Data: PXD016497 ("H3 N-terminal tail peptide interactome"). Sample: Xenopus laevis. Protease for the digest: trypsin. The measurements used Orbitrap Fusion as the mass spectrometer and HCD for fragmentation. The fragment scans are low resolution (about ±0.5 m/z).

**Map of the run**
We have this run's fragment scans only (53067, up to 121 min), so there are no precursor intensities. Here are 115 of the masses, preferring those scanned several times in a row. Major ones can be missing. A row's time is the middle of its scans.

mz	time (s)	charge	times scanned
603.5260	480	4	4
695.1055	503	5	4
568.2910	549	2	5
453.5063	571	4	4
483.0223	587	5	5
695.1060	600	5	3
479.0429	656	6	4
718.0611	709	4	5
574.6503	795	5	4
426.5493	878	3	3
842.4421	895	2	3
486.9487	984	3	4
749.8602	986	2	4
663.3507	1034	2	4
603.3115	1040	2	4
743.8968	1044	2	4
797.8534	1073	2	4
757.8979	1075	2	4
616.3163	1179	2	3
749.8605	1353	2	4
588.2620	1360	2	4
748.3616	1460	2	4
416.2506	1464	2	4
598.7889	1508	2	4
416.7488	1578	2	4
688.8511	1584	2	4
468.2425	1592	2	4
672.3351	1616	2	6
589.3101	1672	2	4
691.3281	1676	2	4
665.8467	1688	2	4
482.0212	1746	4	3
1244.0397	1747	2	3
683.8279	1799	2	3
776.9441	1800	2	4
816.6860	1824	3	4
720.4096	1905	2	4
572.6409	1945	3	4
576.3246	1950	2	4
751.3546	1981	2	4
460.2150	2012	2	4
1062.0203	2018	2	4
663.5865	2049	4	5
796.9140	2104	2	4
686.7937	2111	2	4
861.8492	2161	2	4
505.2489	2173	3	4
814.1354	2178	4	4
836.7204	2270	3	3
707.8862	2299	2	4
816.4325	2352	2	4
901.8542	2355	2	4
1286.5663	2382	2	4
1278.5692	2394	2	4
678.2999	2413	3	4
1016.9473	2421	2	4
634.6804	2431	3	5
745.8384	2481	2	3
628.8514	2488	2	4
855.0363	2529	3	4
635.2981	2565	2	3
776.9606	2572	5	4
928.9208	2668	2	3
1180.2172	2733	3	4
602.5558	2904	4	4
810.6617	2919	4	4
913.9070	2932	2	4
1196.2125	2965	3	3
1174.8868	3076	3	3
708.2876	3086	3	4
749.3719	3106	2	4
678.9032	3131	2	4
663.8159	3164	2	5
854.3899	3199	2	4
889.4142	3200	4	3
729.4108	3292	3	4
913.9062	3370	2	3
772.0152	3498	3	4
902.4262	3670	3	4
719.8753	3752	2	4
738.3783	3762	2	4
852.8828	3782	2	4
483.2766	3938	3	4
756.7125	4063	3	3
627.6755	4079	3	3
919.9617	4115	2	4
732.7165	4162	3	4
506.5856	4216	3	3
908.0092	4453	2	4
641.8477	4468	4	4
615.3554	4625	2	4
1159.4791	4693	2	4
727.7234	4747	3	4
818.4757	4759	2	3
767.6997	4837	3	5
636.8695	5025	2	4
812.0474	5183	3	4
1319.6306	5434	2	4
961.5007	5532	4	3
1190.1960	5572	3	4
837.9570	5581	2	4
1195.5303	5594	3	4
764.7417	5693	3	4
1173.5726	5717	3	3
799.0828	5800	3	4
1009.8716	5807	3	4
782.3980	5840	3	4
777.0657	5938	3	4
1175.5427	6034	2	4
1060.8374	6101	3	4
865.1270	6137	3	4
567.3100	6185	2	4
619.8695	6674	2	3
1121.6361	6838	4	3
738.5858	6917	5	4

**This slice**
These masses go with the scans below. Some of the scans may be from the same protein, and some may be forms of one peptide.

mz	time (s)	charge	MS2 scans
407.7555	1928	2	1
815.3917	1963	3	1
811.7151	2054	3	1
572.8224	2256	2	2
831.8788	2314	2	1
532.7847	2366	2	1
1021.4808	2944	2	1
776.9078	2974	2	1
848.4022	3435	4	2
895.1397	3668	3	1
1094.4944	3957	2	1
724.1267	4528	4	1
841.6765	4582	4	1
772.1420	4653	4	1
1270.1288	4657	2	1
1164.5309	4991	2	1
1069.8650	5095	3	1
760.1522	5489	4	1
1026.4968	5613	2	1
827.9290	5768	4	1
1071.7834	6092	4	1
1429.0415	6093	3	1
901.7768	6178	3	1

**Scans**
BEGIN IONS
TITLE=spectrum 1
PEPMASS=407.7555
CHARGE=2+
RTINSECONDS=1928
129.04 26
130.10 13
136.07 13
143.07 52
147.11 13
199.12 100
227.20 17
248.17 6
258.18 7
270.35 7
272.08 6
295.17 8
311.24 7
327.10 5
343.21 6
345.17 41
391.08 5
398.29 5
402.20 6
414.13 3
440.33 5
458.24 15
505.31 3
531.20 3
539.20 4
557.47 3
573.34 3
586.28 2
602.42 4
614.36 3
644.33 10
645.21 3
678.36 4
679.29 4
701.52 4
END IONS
Interpreted peaks: y1 147.11; y2 248.17; y3 345.17; y4 458.24; y5 557.47; y6 644.33; b3 258.18; y1-H2O 129.04; y3-H2O 327.10; y4-H2O 440.33; a2 143.07; y6 isotope 645.21
Sequence: GLSVLPTK
Estimated probability: 99%
Could also be: none in contention
Protein: Metastasis-associated protein MTA2 (XELAEV_18022251mg, A0A974D313)

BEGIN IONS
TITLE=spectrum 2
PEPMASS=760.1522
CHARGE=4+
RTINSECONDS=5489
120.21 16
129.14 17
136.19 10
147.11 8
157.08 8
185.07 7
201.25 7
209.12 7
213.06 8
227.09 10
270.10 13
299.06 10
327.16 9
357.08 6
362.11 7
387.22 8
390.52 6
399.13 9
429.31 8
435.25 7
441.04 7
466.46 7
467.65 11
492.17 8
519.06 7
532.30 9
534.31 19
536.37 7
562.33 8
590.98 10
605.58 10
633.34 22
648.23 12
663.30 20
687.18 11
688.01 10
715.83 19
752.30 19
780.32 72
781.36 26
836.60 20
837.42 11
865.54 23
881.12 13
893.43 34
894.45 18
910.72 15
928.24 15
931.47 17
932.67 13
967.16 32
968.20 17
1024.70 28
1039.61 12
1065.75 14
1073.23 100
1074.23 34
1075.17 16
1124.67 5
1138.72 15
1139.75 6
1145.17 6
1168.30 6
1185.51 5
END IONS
Interpreted peaks: y3 435.25; y4 534.31; y5 663.30; y14++ 836.60; y16++ 967.16; y17++ 1024.70; y18++ 1073.23; y18+++ 715.83; b2 270.10; b4 562.33; b5 633.34; b6 780.32; b7 893.43; b15++ 931.47; b19++ 1138.72; y1-H2O 157.08; a1 129.14; b6 isotope 781.36; b7 isotope 894.45
Sequence: RLYEAFLPDNFIRPQTDQAVEVFIR
Estimated probability: 99%
Could also be: none in contention
Protein: LOC733260 protein (LOC733260, Q4V7N9)

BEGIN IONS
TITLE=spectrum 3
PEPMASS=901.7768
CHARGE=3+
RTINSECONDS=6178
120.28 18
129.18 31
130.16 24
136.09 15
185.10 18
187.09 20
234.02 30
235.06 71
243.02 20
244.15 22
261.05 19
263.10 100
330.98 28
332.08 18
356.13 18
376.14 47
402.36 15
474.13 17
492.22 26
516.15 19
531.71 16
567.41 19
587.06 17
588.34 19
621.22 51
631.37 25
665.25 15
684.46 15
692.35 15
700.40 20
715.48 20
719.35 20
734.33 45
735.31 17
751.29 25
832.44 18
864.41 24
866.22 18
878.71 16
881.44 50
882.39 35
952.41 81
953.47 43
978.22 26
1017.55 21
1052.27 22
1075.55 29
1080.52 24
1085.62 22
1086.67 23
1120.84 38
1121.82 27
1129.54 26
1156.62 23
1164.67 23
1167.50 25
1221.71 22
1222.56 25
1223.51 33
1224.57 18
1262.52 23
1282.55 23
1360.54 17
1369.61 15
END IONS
Interpreted peaks: y2 234.02; y4 492.22; y5 621.22; y6 734.33; y7 881.44; y8 952.41; y9 1080.52; y10 1167.50; y19++ 1085.62; y20++ 1129.54; y21++ 1164.67; b2 263.10; b3 376.14; b8 832.44; b10 1075.55; b11 1222.56; y4-H2O 474.13; b5-H2O 516.15; a2 235.06; b7-H2O or y18+++ 700.40; y6 isotope 735.31; y7 isotope 882.39; y8 isotope 953.47
Sequence: DFLASALNKDFLSNSQAFLEEESK
Estimated probability: 99%
Could also be: none in contention
Protein: Pericentriolar material 1 protein (pcm1, Q9PVV4)

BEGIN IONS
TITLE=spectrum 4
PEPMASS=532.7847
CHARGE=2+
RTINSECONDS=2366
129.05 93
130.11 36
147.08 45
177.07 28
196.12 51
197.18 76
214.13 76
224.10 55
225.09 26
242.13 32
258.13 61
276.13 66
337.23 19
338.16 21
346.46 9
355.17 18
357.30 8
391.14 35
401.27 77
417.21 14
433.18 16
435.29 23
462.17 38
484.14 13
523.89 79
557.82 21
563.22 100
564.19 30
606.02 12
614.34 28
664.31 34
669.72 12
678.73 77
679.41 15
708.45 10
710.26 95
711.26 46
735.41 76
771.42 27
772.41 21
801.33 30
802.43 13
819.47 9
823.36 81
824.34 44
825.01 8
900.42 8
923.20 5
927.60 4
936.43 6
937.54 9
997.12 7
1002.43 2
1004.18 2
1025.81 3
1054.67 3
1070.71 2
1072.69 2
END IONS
Interpreted peaks: y1 147.08; y2 276.13; y3 391.14; y4 462.17; y5 563.22; y6 710.26; y7 823.36; y8 936.43; b2 242.13; b3 355.17; y1-H2O 129.05; b2-H2O 224.10; b3-H2O 337.23; b3-NH3 338.16; b7-H2O 771.42; b8-H2O 900.42; a2 214.13; parent-H2O++ 523.89; y5 isotope 564.19; y6 isotope 711.26; y7 isotope 824.34
Sequence: QLLFTADEK
Estimated probability: 99%
Could also be: none in contention
Protein: Fructose-bisphosphate aldolase (aldoa.S, O12975)

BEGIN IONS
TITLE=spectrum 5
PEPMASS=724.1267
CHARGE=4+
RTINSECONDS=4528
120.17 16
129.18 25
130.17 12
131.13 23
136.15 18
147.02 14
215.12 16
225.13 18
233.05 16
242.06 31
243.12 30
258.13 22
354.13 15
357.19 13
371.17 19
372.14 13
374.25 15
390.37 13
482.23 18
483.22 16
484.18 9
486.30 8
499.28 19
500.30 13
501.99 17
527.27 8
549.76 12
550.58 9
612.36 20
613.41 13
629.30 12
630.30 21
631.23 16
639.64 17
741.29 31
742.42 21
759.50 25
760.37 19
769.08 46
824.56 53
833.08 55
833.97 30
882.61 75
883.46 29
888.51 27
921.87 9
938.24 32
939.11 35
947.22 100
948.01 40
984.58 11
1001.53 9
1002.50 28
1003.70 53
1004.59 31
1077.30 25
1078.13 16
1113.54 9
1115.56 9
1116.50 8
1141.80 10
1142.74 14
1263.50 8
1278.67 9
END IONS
Interpreted peaks: y1 147.02; y3 374.25; y5 630.30; y6 759.50; y8 1002.50; y9 1115.56; y10 1278.67; y12++ 769.08; y13++ 833.08; y14++ 882.61; y15++ 947.22; y16++ 1003.70; y17++ 1077.30; y18++ 1141.80; b2 242.06; b4 499.28; b6 741.29; b7 888.51; b8 1001.53; y3-NH3 357.19; b2-NH3 225.13; b4-NH3 482.23; b9-NH3 1113.54; b5 or y5-H2O 612.36; imm F 120.17; imm Y 136.15
Sequence: LQQELEFLEVQEEYIKDEQKNLK
Estimated probability: 99%
Could also be: none in contention
Protein: 26S proteasome regulatory subunit 6B (psmc4.L, Q6PAD3)

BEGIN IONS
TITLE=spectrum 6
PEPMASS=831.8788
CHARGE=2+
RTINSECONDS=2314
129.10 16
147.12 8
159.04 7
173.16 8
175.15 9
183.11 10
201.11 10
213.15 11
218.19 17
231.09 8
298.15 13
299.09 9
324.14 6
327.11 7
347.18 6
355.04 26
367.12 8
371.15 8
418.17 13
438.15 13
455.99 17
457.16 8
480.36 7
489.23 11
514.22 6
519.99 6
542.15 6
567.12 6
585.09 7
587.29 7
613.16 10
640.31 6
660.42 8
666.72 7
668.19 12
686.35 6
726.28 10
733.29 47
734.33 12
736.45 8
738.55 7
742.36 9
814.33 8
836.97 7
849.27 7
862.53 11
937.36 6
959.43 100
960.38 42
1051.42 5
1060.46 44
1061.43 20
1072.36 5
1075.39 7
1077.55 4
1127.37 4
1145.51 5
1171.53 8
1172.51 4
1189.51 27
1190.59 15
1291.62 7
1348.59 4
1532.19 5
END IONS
Interpreted peaks: y1 147.12; y2 218.19; y3 347.18; y4 418.17; y5 489.23; y7 733.29; y8 862.53; y9 959.43; y9++ 480.36; y10 1060.46; y11 1189.51; y1-H2O 129.10; y11-H2O 1171.53; b2-H2O 183.11; b3-H2O 298.15; b4-H2O 355.04; b5-H2O 455.99; b6-H2O 585.09; b7-H2O 686.35; a2 173.16; b2 or y2-NH3 201.11; y7 isotope 734.33; y9 isotope 960.38; y10 isotope 1061.43; y11 isotope 1190.59
Sequence: EADGTETPEPFAAEAK
Estimated probability: 99%
Could also be: none in contention
Protein: a variant or close relative of Staphylococcal nuclease domain-containing protein (snd1.L, A0A8J0ULR2)

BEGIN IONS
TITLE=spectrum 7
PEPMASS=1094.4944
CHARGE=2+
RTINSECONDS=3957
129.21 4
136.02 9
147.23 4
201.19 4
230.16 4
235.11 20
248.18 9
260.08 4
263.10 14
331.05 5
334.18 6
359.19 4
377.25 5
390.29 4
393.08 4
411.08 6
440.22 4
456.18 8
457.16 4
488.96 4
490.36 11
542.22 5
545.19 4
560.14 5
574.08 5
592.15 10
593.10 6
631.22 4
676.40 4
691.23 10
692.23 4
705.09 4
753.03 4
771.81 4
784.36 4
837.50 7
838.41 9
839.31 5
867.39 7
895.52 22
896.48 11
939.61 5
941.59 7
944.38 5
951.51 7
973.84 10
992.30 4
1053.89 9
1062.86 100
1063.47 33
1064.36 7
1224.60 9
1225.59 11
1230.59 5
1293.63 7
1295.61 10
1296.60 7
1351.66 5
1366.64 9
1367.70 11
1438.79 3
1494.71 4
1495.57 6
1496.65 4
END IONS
Interpreted peaks: y3 390.29; y5 592.15; y6 691.23; y7 838.41; y8 951.51; y11 1224.60; y12 1295.61; y13 1366.64; y15 1494.71; b2 263.10; b3 334.18; b7-H2O 676.40; a2 or y2-H2O 235.11; y6 isotope 692.23; y7 isotope 839.31; y12 isotope 1296.60
Sequence: YVASGDTGAAAGESLFVSN[+0.9840]HAY
Estimated probability: 98%
Could also be: none in contention
Protein: a variant or close relative of Fructose-bisphosphate aldolase (aldoa.S, O12975)

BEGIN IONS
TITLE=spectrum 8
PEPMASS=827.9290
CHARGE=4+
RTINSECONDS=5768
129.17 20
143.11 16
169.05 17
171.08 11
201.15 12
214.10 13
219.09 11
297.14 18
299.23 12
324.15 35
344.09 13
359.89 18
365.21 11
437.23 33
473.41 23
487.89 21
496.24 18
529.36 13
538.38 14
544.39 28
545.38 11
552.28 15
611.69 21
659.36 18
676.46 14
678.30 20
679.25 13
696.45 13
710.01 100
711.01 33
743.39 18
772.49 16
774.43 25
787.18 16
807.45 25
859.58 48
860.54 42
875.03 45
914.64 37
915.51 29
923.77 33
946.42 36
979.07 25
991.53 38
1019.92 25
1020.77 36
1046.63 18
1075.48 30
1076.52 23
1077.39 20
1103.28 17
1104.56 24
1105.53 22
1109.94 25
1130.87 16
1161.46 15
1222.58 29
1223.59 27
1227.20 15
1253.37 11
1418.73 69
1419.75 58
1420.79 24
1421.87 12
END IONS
Interpreted peaks: y4 544.39; y5 659.36; y6 772.49; y8 946.42; y9 1075.48; y9++ 538.38; y10 1222.58; y12 1418.73; y12++ 710.01; y13++ 774.43; y15++ 859.58; y16++ 923.77; y20++ 1103.28; b2 324.15; b3 437.23; b3++ 219.09; b5 678.30; b8 991.53; b8++ 496.24; b9 1104.56; y1-H2O 129.17; y16-H2O++ or y25-H2O+++ 914.64; y4 isotope 545.38; y9 isotope 1076.52; y10 isotope 1223.59; y12 isotope 1419.75
Sequence: WHLLQQQGLSGSQQGLEPVFEACLDQLRK
Estimated probability: 99%
Could also be: none in contention

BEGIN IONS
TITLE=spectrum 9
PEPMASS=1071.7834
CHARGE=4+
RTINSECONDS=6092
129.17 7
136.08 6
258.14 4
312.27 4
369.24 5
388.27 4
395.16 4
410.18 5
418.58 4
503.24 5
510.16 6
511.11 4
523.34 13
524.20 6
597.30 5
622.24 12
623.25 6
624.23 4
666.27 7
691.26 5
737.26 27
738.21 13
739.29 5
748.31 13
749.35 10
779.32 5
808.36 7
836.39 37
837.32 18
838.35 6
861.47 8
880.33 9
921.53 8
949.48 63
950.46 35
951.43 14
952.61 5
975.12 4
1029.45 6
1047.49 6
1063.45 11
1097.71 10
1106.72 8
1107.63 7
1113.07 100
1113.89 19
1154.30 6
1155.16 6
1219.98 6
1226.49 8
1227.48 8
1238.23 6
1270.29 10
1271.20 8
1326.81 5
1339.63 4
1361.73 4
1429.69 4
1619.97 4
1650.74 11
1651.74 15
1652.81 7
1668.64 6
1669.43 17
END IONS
Interpreted peaks: y3 388.27; y4 503.24; y6 691.26; y7 748.31; y8 861.47; y10 1063.45; y11 1226.49; y12 1339.63; y15 1650.74; y20++ 1097.71; y21++ 1154.30; y23++ 1270.29; y24++ 1326.81; y30++ 1619.97; b4 410.18; b6 622.24; b7 737.26; b7++ 369.24; b8 836.39; b8++ 418.58; b9 949.48; y2-NH3 258.14; b10-NH3 1029.45; a9 921.53; imm Y 136.08; b6 isotope 623.25; b7 isotope 738.21; b8 isotope 837.32; b9 isotope 950.46; y11 isotope 1227.48
Sequence: HSNALVDVLPPEADSSITMLTADQKPDVLYSDIGGMDIQK
Estimated probability: 99%
Could also be: none in contention
Protein: 26S proteasome regulatory subunit 6B (psmc4.L, Q6PAD3)

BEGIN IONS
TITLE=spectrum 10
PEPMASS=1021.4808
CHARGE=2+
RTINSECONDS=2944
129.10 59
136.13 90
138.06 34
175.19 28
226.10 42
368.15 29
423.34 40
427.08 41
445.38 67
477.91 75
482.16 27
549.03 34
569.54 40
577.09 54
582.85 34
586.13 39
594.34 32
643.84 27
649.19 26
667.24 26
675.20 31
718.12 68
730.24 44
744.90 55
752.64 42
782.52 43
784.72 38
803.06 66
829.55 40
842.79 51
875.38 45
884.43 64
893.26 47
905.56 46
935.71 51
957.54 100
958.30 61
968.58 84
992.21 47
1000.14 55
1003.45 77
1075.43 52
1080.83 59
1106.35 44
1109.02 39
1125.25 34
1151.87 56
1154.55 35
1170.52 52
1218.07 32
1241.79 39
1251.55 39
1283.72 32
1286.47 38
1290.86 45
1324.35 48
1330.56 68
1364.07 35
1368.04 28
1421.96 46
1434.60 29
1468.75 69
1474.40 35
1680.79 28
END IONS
Interpreted peaks: y1 175.19; y8 1080.83; y12 1468.75; y16++ 957.54; b2 129.10; b5 445.38; b8 718.12; b11 1075.43; imm Y 136.13
Sequence: AGQTSEGSEDLMKELYQR
Estimated probability: 98%
Could also be: none in contention
Protein: ADP-ribosylation factor-binding protein GGA1 (gga1.L, A0A1L8GNW8)

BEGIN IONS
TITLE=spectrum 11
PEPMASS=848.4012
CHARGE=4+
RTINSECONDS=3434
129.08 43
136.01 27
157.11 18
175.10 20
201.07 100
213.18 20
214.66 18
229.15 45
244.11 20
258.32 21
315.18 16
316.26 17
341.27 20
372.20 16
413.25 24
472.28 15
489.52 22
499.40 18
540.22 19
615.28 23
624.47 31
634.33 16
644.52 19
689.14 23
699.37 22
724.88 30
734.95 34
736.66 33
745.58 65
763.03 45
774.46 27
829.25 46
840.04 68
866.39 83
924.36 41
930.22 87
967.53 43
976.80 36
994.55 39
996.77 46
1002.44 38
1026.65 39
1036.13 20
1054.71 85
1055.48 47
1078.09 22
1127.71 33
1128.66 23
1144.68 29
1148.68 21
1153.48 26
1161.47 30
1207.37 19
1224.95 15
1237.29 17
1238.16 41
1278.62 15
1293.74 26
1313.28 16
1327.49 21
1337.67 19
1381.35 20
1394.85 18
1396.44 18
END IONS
Interpreted peaks: y1 175.10; y3 413.25; y8 866.39; y9 994.55; y16++ 930.22; y20+++ 763.03; y22++ 1237.29; y23++ 1293.74; y26+++ 967.53; y27+++ 996.77; y29+++ 1054.71; b2 229.15; b3 316.26; b19++ 1026.65; b26++ 1396.44; b5-H2O 472.28; b7-H2O 699.37; a2 201.07
Sequence: DISSSLNSLADSNAREFEDESKQPAVGETHR selected as M+1
Estimated probability: 80%
Could also be: DISSSLNSLADSN[+0.9840]AREFEDESKQPAVGETHR (5%)
Protein: Metastasis-associated protein MTA2 (XELAEV_18022251mg, A0A974D313)

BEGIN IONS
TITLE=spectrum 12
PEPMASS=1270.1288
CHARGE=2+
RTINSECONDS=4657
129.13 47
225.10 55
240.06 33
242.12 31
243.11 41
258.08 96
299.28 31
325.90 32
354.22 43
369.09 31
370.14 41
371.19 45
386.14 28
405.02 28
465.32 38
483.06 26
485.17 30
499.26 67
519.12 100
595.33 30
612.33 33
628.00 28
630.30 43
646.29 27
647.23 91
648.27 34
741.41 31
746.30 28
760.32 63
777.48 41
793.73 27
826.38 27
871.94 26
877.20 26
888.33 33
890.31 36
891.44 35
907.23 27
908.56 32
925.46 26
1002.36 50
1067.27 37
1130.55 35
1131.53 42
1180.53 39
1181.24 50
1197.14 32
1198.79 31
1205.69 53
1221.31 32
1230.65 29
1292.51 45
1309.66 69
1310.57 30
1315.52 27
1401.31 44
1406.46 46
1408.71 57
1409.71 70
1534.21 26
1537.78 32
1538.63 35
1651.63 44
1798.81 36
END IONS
Interpreted peaks: y4 519.12; y5 647.23; y6 760.32; y9 1181.24; y11 1409.71; y12 1538.63; y13 1651.63; y13++ 826.38; y14 1798.81; b2 242.12; b3 370.14; b4 499.26; b5 612.33; b6 741.41; b7 888.33; b9 1130.55; b19++ 1197.14; y3-H2O 386.14; b2-NH3 225.10; b5-NH3 595.33; y5 isotope 648.27
Sequence: LQQELEFLEVQ[+0.9840]EEYIKDEQK
Estimated probability: 40%
Could also be: none in contention
Protein: 26S proteasome regulatory subunit 6B (psmc4.L, Q6PAD3), if the peptide is right

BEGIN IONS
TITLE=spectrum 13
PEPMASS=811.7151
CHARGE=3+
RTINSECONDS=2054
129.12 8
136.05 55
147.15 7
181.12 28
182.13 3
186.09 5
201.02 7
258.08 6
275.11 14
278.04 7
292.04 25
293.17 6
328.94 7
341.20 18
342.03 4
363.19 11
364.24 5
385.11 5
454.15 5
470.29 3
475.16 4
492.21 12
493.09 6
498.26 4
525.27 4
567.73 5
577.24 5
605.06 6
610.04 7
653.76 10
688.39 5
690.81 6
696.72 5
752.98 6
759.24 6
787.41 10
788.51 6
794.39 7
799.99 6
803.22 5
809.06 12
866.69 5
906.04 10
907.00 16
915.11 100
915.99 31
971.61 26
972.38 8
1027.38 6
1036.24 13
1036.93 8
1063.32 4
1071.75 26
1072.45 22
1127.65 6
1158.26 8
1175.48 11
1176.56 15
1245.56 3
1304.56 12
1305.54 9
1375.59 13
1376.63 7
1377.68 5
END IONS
Interpreted peaks: y1 147.15; y2 275.11; y6 787.41; y10 1175.48; y11 1304.56; y12 1375.59; y12++ 688.39; y14++ 809.06; y16++ 915.11; y17++ 971.61; y18++ 1036.24; y19++ 1071.75; b2 292.04; b3 363.19; b4 492.21; y1-H2O 129.12; y2-NH3 258.08; y14-H2O++ 799.99; y16-H2O++ 906.04; b4-NH3 475.16; imm Y 136.05; y6 isotope 788.51; y11 isotope 1305.54; y12 isotope 1376.63
Sequence: YQAEIPDQLAEGESDNRNQQK
Estimated probability: 99%
Could also be: none in contention
Protein: Metastasis-associated protein MTA2 (XELAEV_18022251mg, A0A974D313)

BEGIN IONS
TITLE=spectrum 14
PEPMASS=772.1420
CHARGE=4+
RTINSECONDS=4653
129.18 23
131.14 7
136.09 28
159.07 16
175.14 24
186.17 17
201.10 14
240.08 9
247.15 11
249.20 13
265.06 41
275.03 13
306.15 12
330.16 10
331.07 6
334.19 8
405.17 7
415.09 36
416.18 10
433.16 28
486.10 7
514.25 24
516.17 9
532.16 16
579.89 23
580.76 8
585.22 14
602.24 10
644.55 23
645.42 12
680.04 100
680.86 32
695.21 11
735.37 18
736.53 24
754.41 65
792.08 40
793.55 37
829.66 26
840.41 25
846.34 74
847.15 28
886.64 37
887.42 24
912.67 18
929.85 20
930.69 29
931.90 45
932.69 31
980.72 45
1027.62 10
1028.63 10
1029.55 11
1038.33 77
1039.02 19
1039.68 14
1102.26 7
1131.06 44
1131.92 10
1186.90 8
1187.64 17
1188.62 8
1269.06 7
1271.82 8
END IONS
Interpreted peaks: y1 175.14; y5 602.24; y6++ 330.16; y11++ 579.89; y12++ 644.55; y13++ 680.04; y14++ 736.53; y15++ 793.55; y17++ 886.64; y18++ 929.85; y19++ 980.72; y20++ 1038.33; y21++ 1102.26; y21+++ 735.37; y22++ 1131.06; y22+++ 754.41; y23++ 1186.90; y23+++ 792.08; y24++ 1269.06; y24+++ 846.34; y27+++ 931.90; b2-H2O 275.03; b4-H2O 433.16; b5-H2O 532.16; b6-H2O 695.21; a2 265.06; imm Y 136.09
Sequence: EYGTVYLGKDTSGENIAESLVAEGLASRR
Estimated probability: 99%
Could also be: none in contention
Protein: Staphylococcal nuclease domain-containing protein (snd1.L, A0A8J0ULR2)

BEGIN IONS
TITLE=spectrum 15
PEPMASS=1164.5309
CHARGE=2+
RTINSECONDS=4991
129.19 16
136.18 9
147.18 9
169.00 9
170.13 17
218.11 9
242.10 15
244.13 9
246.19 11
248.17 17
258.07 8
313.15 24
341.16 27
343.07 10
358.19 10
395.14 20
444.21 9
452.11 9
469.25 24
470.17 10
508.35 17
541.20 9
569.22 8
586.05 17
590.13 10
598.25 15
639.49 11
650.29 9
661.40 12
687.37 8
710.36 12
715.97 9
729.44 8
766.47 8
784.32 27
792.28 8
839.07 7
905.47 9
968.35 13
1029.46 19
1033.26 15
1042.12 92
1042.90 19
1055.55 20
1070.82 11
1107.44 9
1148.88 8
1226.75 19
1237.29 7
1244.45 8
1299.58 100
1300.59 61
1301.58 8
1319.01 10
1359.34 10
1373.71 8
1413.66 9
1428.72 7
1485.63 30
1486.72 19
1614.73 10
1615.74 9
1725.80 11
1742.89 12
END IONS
Interpreted peaks: y1 147.18; y2 248.17; y3 395.14; y4 508.35; y5 639.49; y6 710.36; y8 968.35; y9 1055.55; y11 1299.58; y11++ 650.29; y12 1428.72; y13 1485.63; y14 1614.73; y15 1742.89; y19++ 1042.12; y20++ 1107.44; b2 246.19; b3 343.07; b6 586.05; b10 1029.46; y1-H2O 129.19; y15-NH3 1725.80; b5-H2O 469.25; b6-NH3 569.22; a2 218.11; y11 isotope 1300.59; y13 isotope 1486.72; y14 isotope 1615.74
Sequence: NMPSGVQEGEPFSEEAMLFTK
Estimated probability: 99%
Could also be: none in contention
Protein: Staphylococcal nuclease domain-containing protein (snd1.L, A0A8J0ULR2)

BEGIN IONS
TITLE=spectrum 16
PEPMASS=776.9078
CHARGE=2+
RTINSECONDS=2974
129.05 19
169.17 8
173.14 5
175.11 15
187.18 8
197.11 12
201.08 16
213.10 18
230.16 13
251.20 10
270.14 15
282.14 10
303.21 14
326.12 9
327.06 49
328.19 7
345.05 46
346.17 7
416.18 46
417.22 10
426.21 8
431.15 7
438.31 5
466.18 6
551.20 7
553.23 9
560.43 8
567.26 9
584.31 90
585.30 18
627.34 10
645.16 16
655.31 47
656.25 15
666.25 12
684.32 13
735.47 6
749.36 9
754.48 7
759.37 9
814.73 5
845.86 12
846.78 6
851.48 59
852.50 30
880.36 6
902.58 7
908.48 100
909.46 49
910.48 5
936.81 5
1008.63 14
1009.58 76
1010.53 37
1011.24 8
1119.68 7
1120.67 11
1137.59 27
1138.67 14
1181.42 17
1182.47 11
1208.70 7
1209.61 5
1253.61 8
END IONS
Interpreted peaks: y1 175.11; y2 303.21; y5 584.31; y6 655.31; y7 754.48; y8 851.48; y8++ 426.21; y9 908.48; y10 1009.58; y11 1137.59; y12 1208.70; b2 201.08; b4 345.05; b7 645.16; y5-NH3 567.26; y11-H2O 1119.68; y11-H2O++ 560.43; b3-H2O 270.14; b4-H2O 327.06; b7-H2O 627.34; b8-H2O 684.32; b10-H2O 880.36; a2 173.14; y3 or b5 416.18; y5 isotope 585.30; y6 isotope 656.25; y8 isotope 852.50; y9 isotope 909.46; y10 isotope 1010.53; y11 isotope 1138.67; y12 isotope 1209.61
Sequence: [+42.0106]-ASSGAQTGPVAPALQR
Estimated probability: 99%
Could also be: none in contention
Protein: Staphylococcal nuclease domain-containing protein (snd1.L, A0A8J0ULR2)

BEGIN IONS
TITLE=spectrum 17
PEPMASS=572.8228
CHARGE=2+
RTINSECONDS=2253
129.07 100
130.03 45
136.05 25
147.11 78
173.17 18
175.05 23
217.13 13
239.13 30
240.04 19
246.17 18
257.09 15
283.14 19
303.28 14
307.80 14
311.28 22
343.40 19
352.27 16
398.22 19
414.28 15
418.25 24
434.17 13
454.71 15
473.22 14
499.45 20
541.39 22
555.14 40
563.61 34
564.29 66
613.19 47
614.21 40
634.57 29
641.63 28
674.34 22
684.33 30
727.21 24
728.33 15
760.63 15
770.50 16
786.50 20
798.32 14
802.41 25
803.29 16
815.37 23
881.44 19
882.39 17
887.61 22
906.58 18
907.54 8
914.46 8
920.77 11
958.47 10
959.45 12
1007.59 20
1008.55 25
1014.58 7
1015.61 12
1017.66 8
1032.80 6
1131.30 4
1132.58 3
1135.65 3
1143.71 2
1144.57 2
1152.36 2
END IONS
Interpreted peaks: y1 147.11; y2 246.17; y4 418.25; y8 906.58; y9 1007.59; b2 239.13; b5++ 307.80; b7 798.32; y1-H2O 129.07; b8-H2O 881.44; a4 473.22; parent-H2O++ 564.29; y8 isotope 907.54
Sequence: HTDFILATVK
Estimated probability: 98%
Could also be: none in contention
Protein: Isoleucine--tRNA ligase, cytoplasmic (iars1.S, Q6P284)

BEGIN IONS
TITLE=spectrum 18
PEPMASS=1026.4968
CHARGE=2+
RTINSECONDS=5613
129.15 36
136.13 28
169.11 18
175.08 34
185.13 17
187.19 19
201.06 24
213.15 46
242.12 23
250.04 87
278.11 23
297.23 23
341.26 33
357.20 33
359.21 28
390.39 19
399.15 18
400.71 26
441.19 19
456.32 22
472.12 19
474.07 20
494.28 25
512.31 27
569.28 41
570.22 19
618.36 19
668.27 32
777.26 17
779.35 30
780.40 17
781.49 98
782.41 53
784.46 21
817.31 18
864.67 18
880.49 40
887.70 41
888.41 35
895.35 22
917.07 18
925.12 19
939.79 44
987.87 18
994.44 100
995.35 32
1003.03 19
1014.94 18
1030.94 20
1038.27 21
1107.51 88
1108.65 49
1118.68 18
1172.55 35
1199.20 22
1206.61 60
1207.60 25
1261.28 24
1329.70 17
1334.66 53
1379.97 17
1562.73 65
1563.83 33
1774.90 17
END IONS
Interpreted peaks: y1 175.08; y3 359.21; y6 618.36; y7 781.49; y8 880.49; y9 994.44; y10 1107.51; y11 1206.61; y12 1334.66; y12++ 668.27; y14 1562.73; y16 1774.90; y16++ 888.41; b2 278.11; b10 1172.55; y3-H2O 341.26; y4-H2O 456.32; b3-H2O 357.20; b4-H2O 472.12; b5-H2O 569.28; a2 250.04; imm Y 136.13; y7 isotope 782.41; y9 isotope 995.35; y10 isotope 1108.65; y11 isotope 1207.60; y14 isotope 1563.83
Sequence: NYPDPMQVINVYGSDALR
Estimated probability: 99%
Could also be: none in contention
Protein: Isoleucine--tRNA ligase, cytoplasmic (iars1.S, Q6P284)

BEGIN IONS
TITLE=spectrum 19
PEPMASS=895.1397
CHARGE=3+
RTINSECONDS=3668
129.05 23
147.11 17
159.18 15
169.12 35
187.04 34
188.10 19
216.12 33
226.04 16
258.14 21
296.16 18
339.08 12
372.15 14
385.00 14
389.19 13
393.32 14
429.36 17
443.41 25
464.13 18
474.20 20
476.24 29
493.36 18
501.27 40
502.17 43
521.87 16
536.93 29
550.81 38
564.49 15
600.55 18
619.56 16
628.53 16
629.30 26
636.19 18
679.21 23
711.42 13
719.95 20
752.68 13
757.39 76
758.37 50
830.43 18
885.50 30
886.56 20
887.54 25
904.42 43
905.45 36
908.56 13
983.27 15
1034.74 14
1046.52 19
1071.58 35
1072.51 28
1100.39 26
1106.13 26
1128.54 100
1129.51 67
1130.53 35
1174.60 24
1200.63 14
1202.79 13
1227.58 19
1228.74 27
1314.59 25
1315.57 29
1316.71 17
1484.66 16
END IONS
Interpreted peaks: y1 147.11; y3 389.19; y4 476.24; y7 757.39; y8 885.50; y8++ 443.41; y10 1071.58; y11 1128.54; y12 1227.58; y13 1314.59; y15 1484.66; b2 216.12; b7 679.21; b9 904.42; b10++ 501.27; b11 1100.39; b11++ 550.81; b12++ 600.55; b13++ 629.30; y1-H2O 129.05; y2-H2O 258.14; b15-H2O++ 719.95; y3-NH3 or a4 372.15; y8 isotope 886.56; y10 isotope 1072.51; y11 isotope 1129.51
Sequence: NTPSAHAPQPVVGLSVGGEQPALSLEK
Estimated probability: 99%
Could also be: none in contention
Protein: ADP-ribosylation factor-binding protein GGA1 (gga1.L, A0A1L8GNW8)

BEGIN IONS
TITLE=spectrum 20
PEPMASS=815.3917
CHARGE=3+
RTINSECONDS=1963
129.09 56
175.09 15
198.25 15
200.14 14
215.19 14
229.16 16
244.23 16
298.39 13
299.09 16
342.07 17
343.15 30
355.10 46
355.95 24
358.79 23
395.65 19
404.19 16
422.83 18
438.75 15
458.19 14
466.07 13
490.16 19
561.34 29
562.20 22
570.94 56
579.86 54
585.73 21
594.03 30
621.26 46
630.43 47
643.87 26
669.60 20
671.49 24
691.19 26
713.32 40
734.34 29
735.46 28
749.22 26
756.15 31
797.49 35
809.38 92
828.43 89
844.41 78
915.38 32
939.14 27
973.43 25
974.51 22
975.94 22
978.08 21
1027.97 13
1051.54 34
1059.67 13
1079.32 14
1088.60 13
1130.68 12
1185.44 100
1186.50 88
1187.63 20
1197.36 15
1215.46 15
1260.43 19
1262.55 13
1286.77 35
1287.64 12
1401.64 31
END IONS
Interpreted peaks: y1 175.09; y3 343.15; y4 490.16; y5 561.34; y7 844.41; y7++ 422.83; y8 973.43; y9 1088.60; y10 1185.44; y11 1286.77; y11++ 643.87; y12 1401.64; b3 299.09; b7 713.32; b8 828.43; b9 915.38; b9++ 458.19; b11++ 579.86; b12++ 630.43; b18++ 978.08; b19++ 1051.54; b11-H2O++ 570.94; a1 129.09; a2 200.14; b5++ or y2-NH3 229.16; y10 isotope 1186.50; y11 isotope 1287.64
Sequence: RAAASQQDSKDTPDEPWAFPAR
Estimated probability: 99%
Could also be: none in contention
Protein: Staphylococcal nuclease domain-containing protein (snd1.L, A0A8J0ULR2)

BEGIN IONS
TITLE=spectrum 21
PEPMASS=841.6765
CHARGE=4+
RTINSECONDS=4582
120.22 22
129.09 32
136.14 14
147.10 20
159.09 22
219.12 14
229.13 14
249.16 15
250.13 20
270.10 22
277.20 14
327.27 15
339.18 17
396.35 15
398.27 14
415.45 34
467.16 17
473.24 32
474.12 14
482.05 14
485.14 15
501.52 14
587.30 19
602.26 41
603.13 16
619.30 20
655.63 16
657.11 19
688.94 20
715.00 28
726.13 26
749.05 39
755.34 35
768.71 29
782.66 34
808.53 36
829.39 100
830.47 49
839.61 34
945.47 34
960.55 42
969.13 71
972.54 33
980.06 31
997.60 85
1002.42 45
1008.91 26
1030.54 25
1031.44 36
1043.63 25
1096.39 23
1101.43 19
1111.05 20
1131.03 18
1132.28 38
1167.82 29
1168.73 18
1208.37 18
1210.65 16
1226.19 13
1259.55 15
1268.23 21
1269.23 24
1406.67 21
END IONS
Interpreted peaks: y1 147.10; y2 250.13; y5 619.30; y7 829.39; y7++ 415.45; y9 1030.54; y10 1101.43; b5 602.26; b8 972.54; b12++ 726.13; b13++ 782.66; b14++ 839.61; b17++ 969.13; b18++ 997.60; b21++ 1132.28; b21+++ 755.34; b22++ 1167.82; b24++ 1268.23; y4-H2O 473.24; b2-H2O 270.10; a9 1043.63; a1 or y1-H2O 129.09; b5 isotope 603.13; y7 isotope 830.47
Sequence: RMAQDLKEVIEHLNTSAGPGDASNPLQQICK
Estimated probability: 99%
Could also be: none in contention
Protein: Nuclear pore glycoprotein p62 (nup62.L, A0A8J1LET0)

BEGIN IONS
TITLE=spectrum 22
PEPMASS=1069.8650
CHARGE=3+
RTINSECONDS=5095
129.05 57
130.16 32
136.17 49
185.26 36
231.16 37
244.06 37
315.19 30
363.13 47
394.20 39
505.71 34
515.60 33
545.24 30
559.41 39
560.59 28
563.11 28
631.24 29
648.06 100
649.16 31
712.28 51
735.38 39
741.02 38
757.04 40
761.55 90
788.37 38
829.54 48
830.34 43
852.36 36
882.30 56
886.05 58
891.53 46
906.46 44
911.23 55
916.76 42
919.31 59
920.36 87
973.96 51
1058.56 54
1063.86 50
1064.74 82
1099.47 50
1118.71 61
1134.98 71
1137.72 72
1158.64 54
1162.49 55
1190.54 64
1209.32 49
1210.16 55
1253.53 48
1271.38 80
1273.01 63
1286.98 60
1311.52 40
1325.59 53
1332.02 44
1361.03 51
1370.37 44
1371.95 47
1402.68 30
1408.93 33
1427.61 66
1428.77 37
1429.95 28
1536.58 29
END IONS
Compared with scan 21, the neutral mass is about 156.10 Da lighter. The peaks in common include that scan's y7. Shifted by that mass, divided by the ion's charge: that scan's b12++ to 648.06 (b11++ here), b14++ to 761.55 (b13++ here), b18++ to 919.31 (b17++ here), b24++ to 1190.54 (b23++ here).
Interpreted peaks: y3 363.13; y7 829.54; y14 1427.61; y25++ 1325.59; b5 559.41; b11++ 648.06; b13++ 761.55; b17++ 919.31; b23++ 1190.54; y1-H2O 129.05; parent-H2O+++ 1063.86; y14 isotope 1428.77
Sequence: MAQDLKEVIEHLNTSAGPGDASNPLQQICK
Estimated probability: 90%
Could also be: none in contention
Protein: Nuclear pore glycoprotein p62 (nup62.L, A0A8J1LET0)

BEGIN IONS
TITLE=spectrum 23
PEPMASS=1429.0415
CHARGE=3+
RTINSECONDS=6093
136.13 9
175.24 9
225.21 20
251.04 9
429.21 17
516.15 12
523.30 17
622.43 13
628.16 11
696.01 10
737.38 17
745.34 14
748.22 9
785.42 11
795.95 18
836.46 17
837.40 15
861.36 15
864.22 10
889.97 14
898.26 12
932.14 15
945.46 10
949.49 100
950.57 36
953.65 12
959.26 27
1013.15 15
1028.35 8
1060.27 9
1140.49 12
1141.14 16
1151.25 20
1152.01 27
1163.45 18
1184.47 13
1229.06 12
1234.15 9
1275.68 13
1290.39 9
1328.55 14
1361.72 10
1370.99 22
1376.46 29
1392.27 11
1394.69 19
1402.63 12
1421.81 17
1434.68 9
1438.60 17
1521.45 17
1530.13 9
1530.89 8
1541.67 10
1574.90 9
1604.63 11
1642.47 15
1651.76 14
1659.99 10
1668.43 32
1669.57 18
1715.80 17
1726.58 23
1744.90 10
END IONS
Interpreted peaks: y8 861.36; y16++ 889.97; y31++ 1668.43; b2 225.21; b5 523.30; b6 622.43; b7 737.38; b8 836.46; b9 949.49; b29++ 1530.13; y13-NH3 1421.81; imm Y 136.13; b9 isotope 950.57
Sequence: HSNALVDVLPPEADSSITMLTADQKPDVLYSDIGGMDIQK selected as M+1
Estimated probability: 90%
Could also be: none in contention
Protein: 26S proteasome regulatory subunit 6B (psmc4.L, Q6PAD3)

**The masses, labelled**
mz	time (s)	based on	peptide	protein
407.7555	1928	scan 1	GLSVLPTK	Metastasis-associated protein MTA2 (A0A974D313)
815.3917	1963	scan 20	RAAASQQDSKDTPDEPWAFPAR	snd1.L
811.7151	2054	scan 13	YQAEIPDQLAEGESDNRNQQK	Metastasis-associated protein MTA2 (A0A974D313)
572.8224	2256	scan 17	HTDFILATVK	iars1.S
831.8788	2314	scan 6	EADGTETPEPFAAEAK	a variant or close relative of snd1.L
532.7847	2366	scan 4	QLLFTADEK	aldoa.S
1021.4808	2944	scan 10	AGQTSEGSEDLMKELYQR	gga1.L
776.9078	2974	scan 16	[+42.0106]-ASSGAQTGPVAPALQR	snd1.L
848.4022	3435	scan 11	DISSSLNSLADSNAREFEDESKQPAVGETHR selected as M+1 (uncertain)	Metastasis-associated protein MTA2 (A0A974D313)
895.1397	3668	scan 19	NTPSAHAPQPVVGLSVGGEQPALSLEK	gga1.L
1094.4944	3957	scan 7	YVASGDTGAAAGESLFVSN[+0.9840]HAY	a variant or close relative of aldoa.S
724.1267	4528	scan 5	LQQELEFLEVQEEYIKDEQKNLK	psmc4.L
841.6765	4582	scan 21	RMAQDLKEVIEHLNTSAGPGDASNPLQQICK	nup62.L
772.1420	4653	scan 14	EYGTVYLGKDTSGENIAESLVAEGLASRR	snd1.L
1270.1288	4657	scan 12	LQQELEFLEVQ[+0.9840]EEYIKDEQK (only a guess)	psmc4.L, if the peptide is right
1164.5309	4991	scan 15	NMPSGVQEGEPFSEEAMLFTK	snd1.L
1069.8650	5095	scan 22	MAQDLKEVIEHLNTSAGPGDASNPLQQICK	nup62.L
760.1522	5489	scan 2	RLYEAFLPDNFIRPQTDQAVEVFIR	LOC733260 protein (Q4V7N9)
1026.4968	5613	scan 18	NYPDPMQVINVYGSDALR	iars1.S
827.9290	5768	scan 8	WHLLQQQGLSGSQQGLEPVFEACLDQLRK	-
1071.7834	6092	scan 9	HSNALVDVLPPEADSSITMLTADQKPDVLYSDIGGMDIQK	psmc4.L
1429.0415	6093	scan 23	HSNALVDVLPPEADSSITMLTADQKPDVLYSDIGGMDIQK selected as M+1	psmc4.L
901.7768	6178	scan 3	DFLASALNKDFLSNSQAFLEEESK	pcm1

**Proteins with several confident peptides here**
- Scans 1, 11 and 13: 3 peptides of Metastasis-associated protein MTA2 (XELAEV_18022251mg, A0A974D313). These scans cover residues 104-134, 207-227 and 604-611 of its 724 residues.
- Scans 4 and 7: 2 peptides of Fructose-bisphosphate aldolase (aldoa.S, O12975) or of its close relatives.
- Scans 5, 9 and 23: 2 peptides of 26S proteasome regulatory subunit 6B (psmc4.L, Q6PAD3). These scans cover residues 49-71 and 137-176 of its 420 residues. Scan 12 may belong here too.
- Scans 6, 14, 15, 16 and 20: 5 peptides of Staphylococcal nuclease domain-containing protein (snd1.L, A0A8J0ULR2) or of its close relatives.
- Scans 10 and 19: 2 peptides of ADP-ribosylation factor-binding protein GGA1 (gga1.L, A0A1L8GNW8). These scans cover residues 233-250 and 451-477 of its 624 residues.
- Scans 17 and 18: 2 peptides of Isoleucine--tRNA ligase, cytoplasmic (iars1.S, Q6P284). These scans cover residues 607-624 and 1029-1038 of its 1259 residues.
- Scans 21 and 22: 2 peptides of Nuclear pore glycoprotein p62 (nup62.L, A0A8J1LET0). These scans cover residues 480-510 of its 556 residues.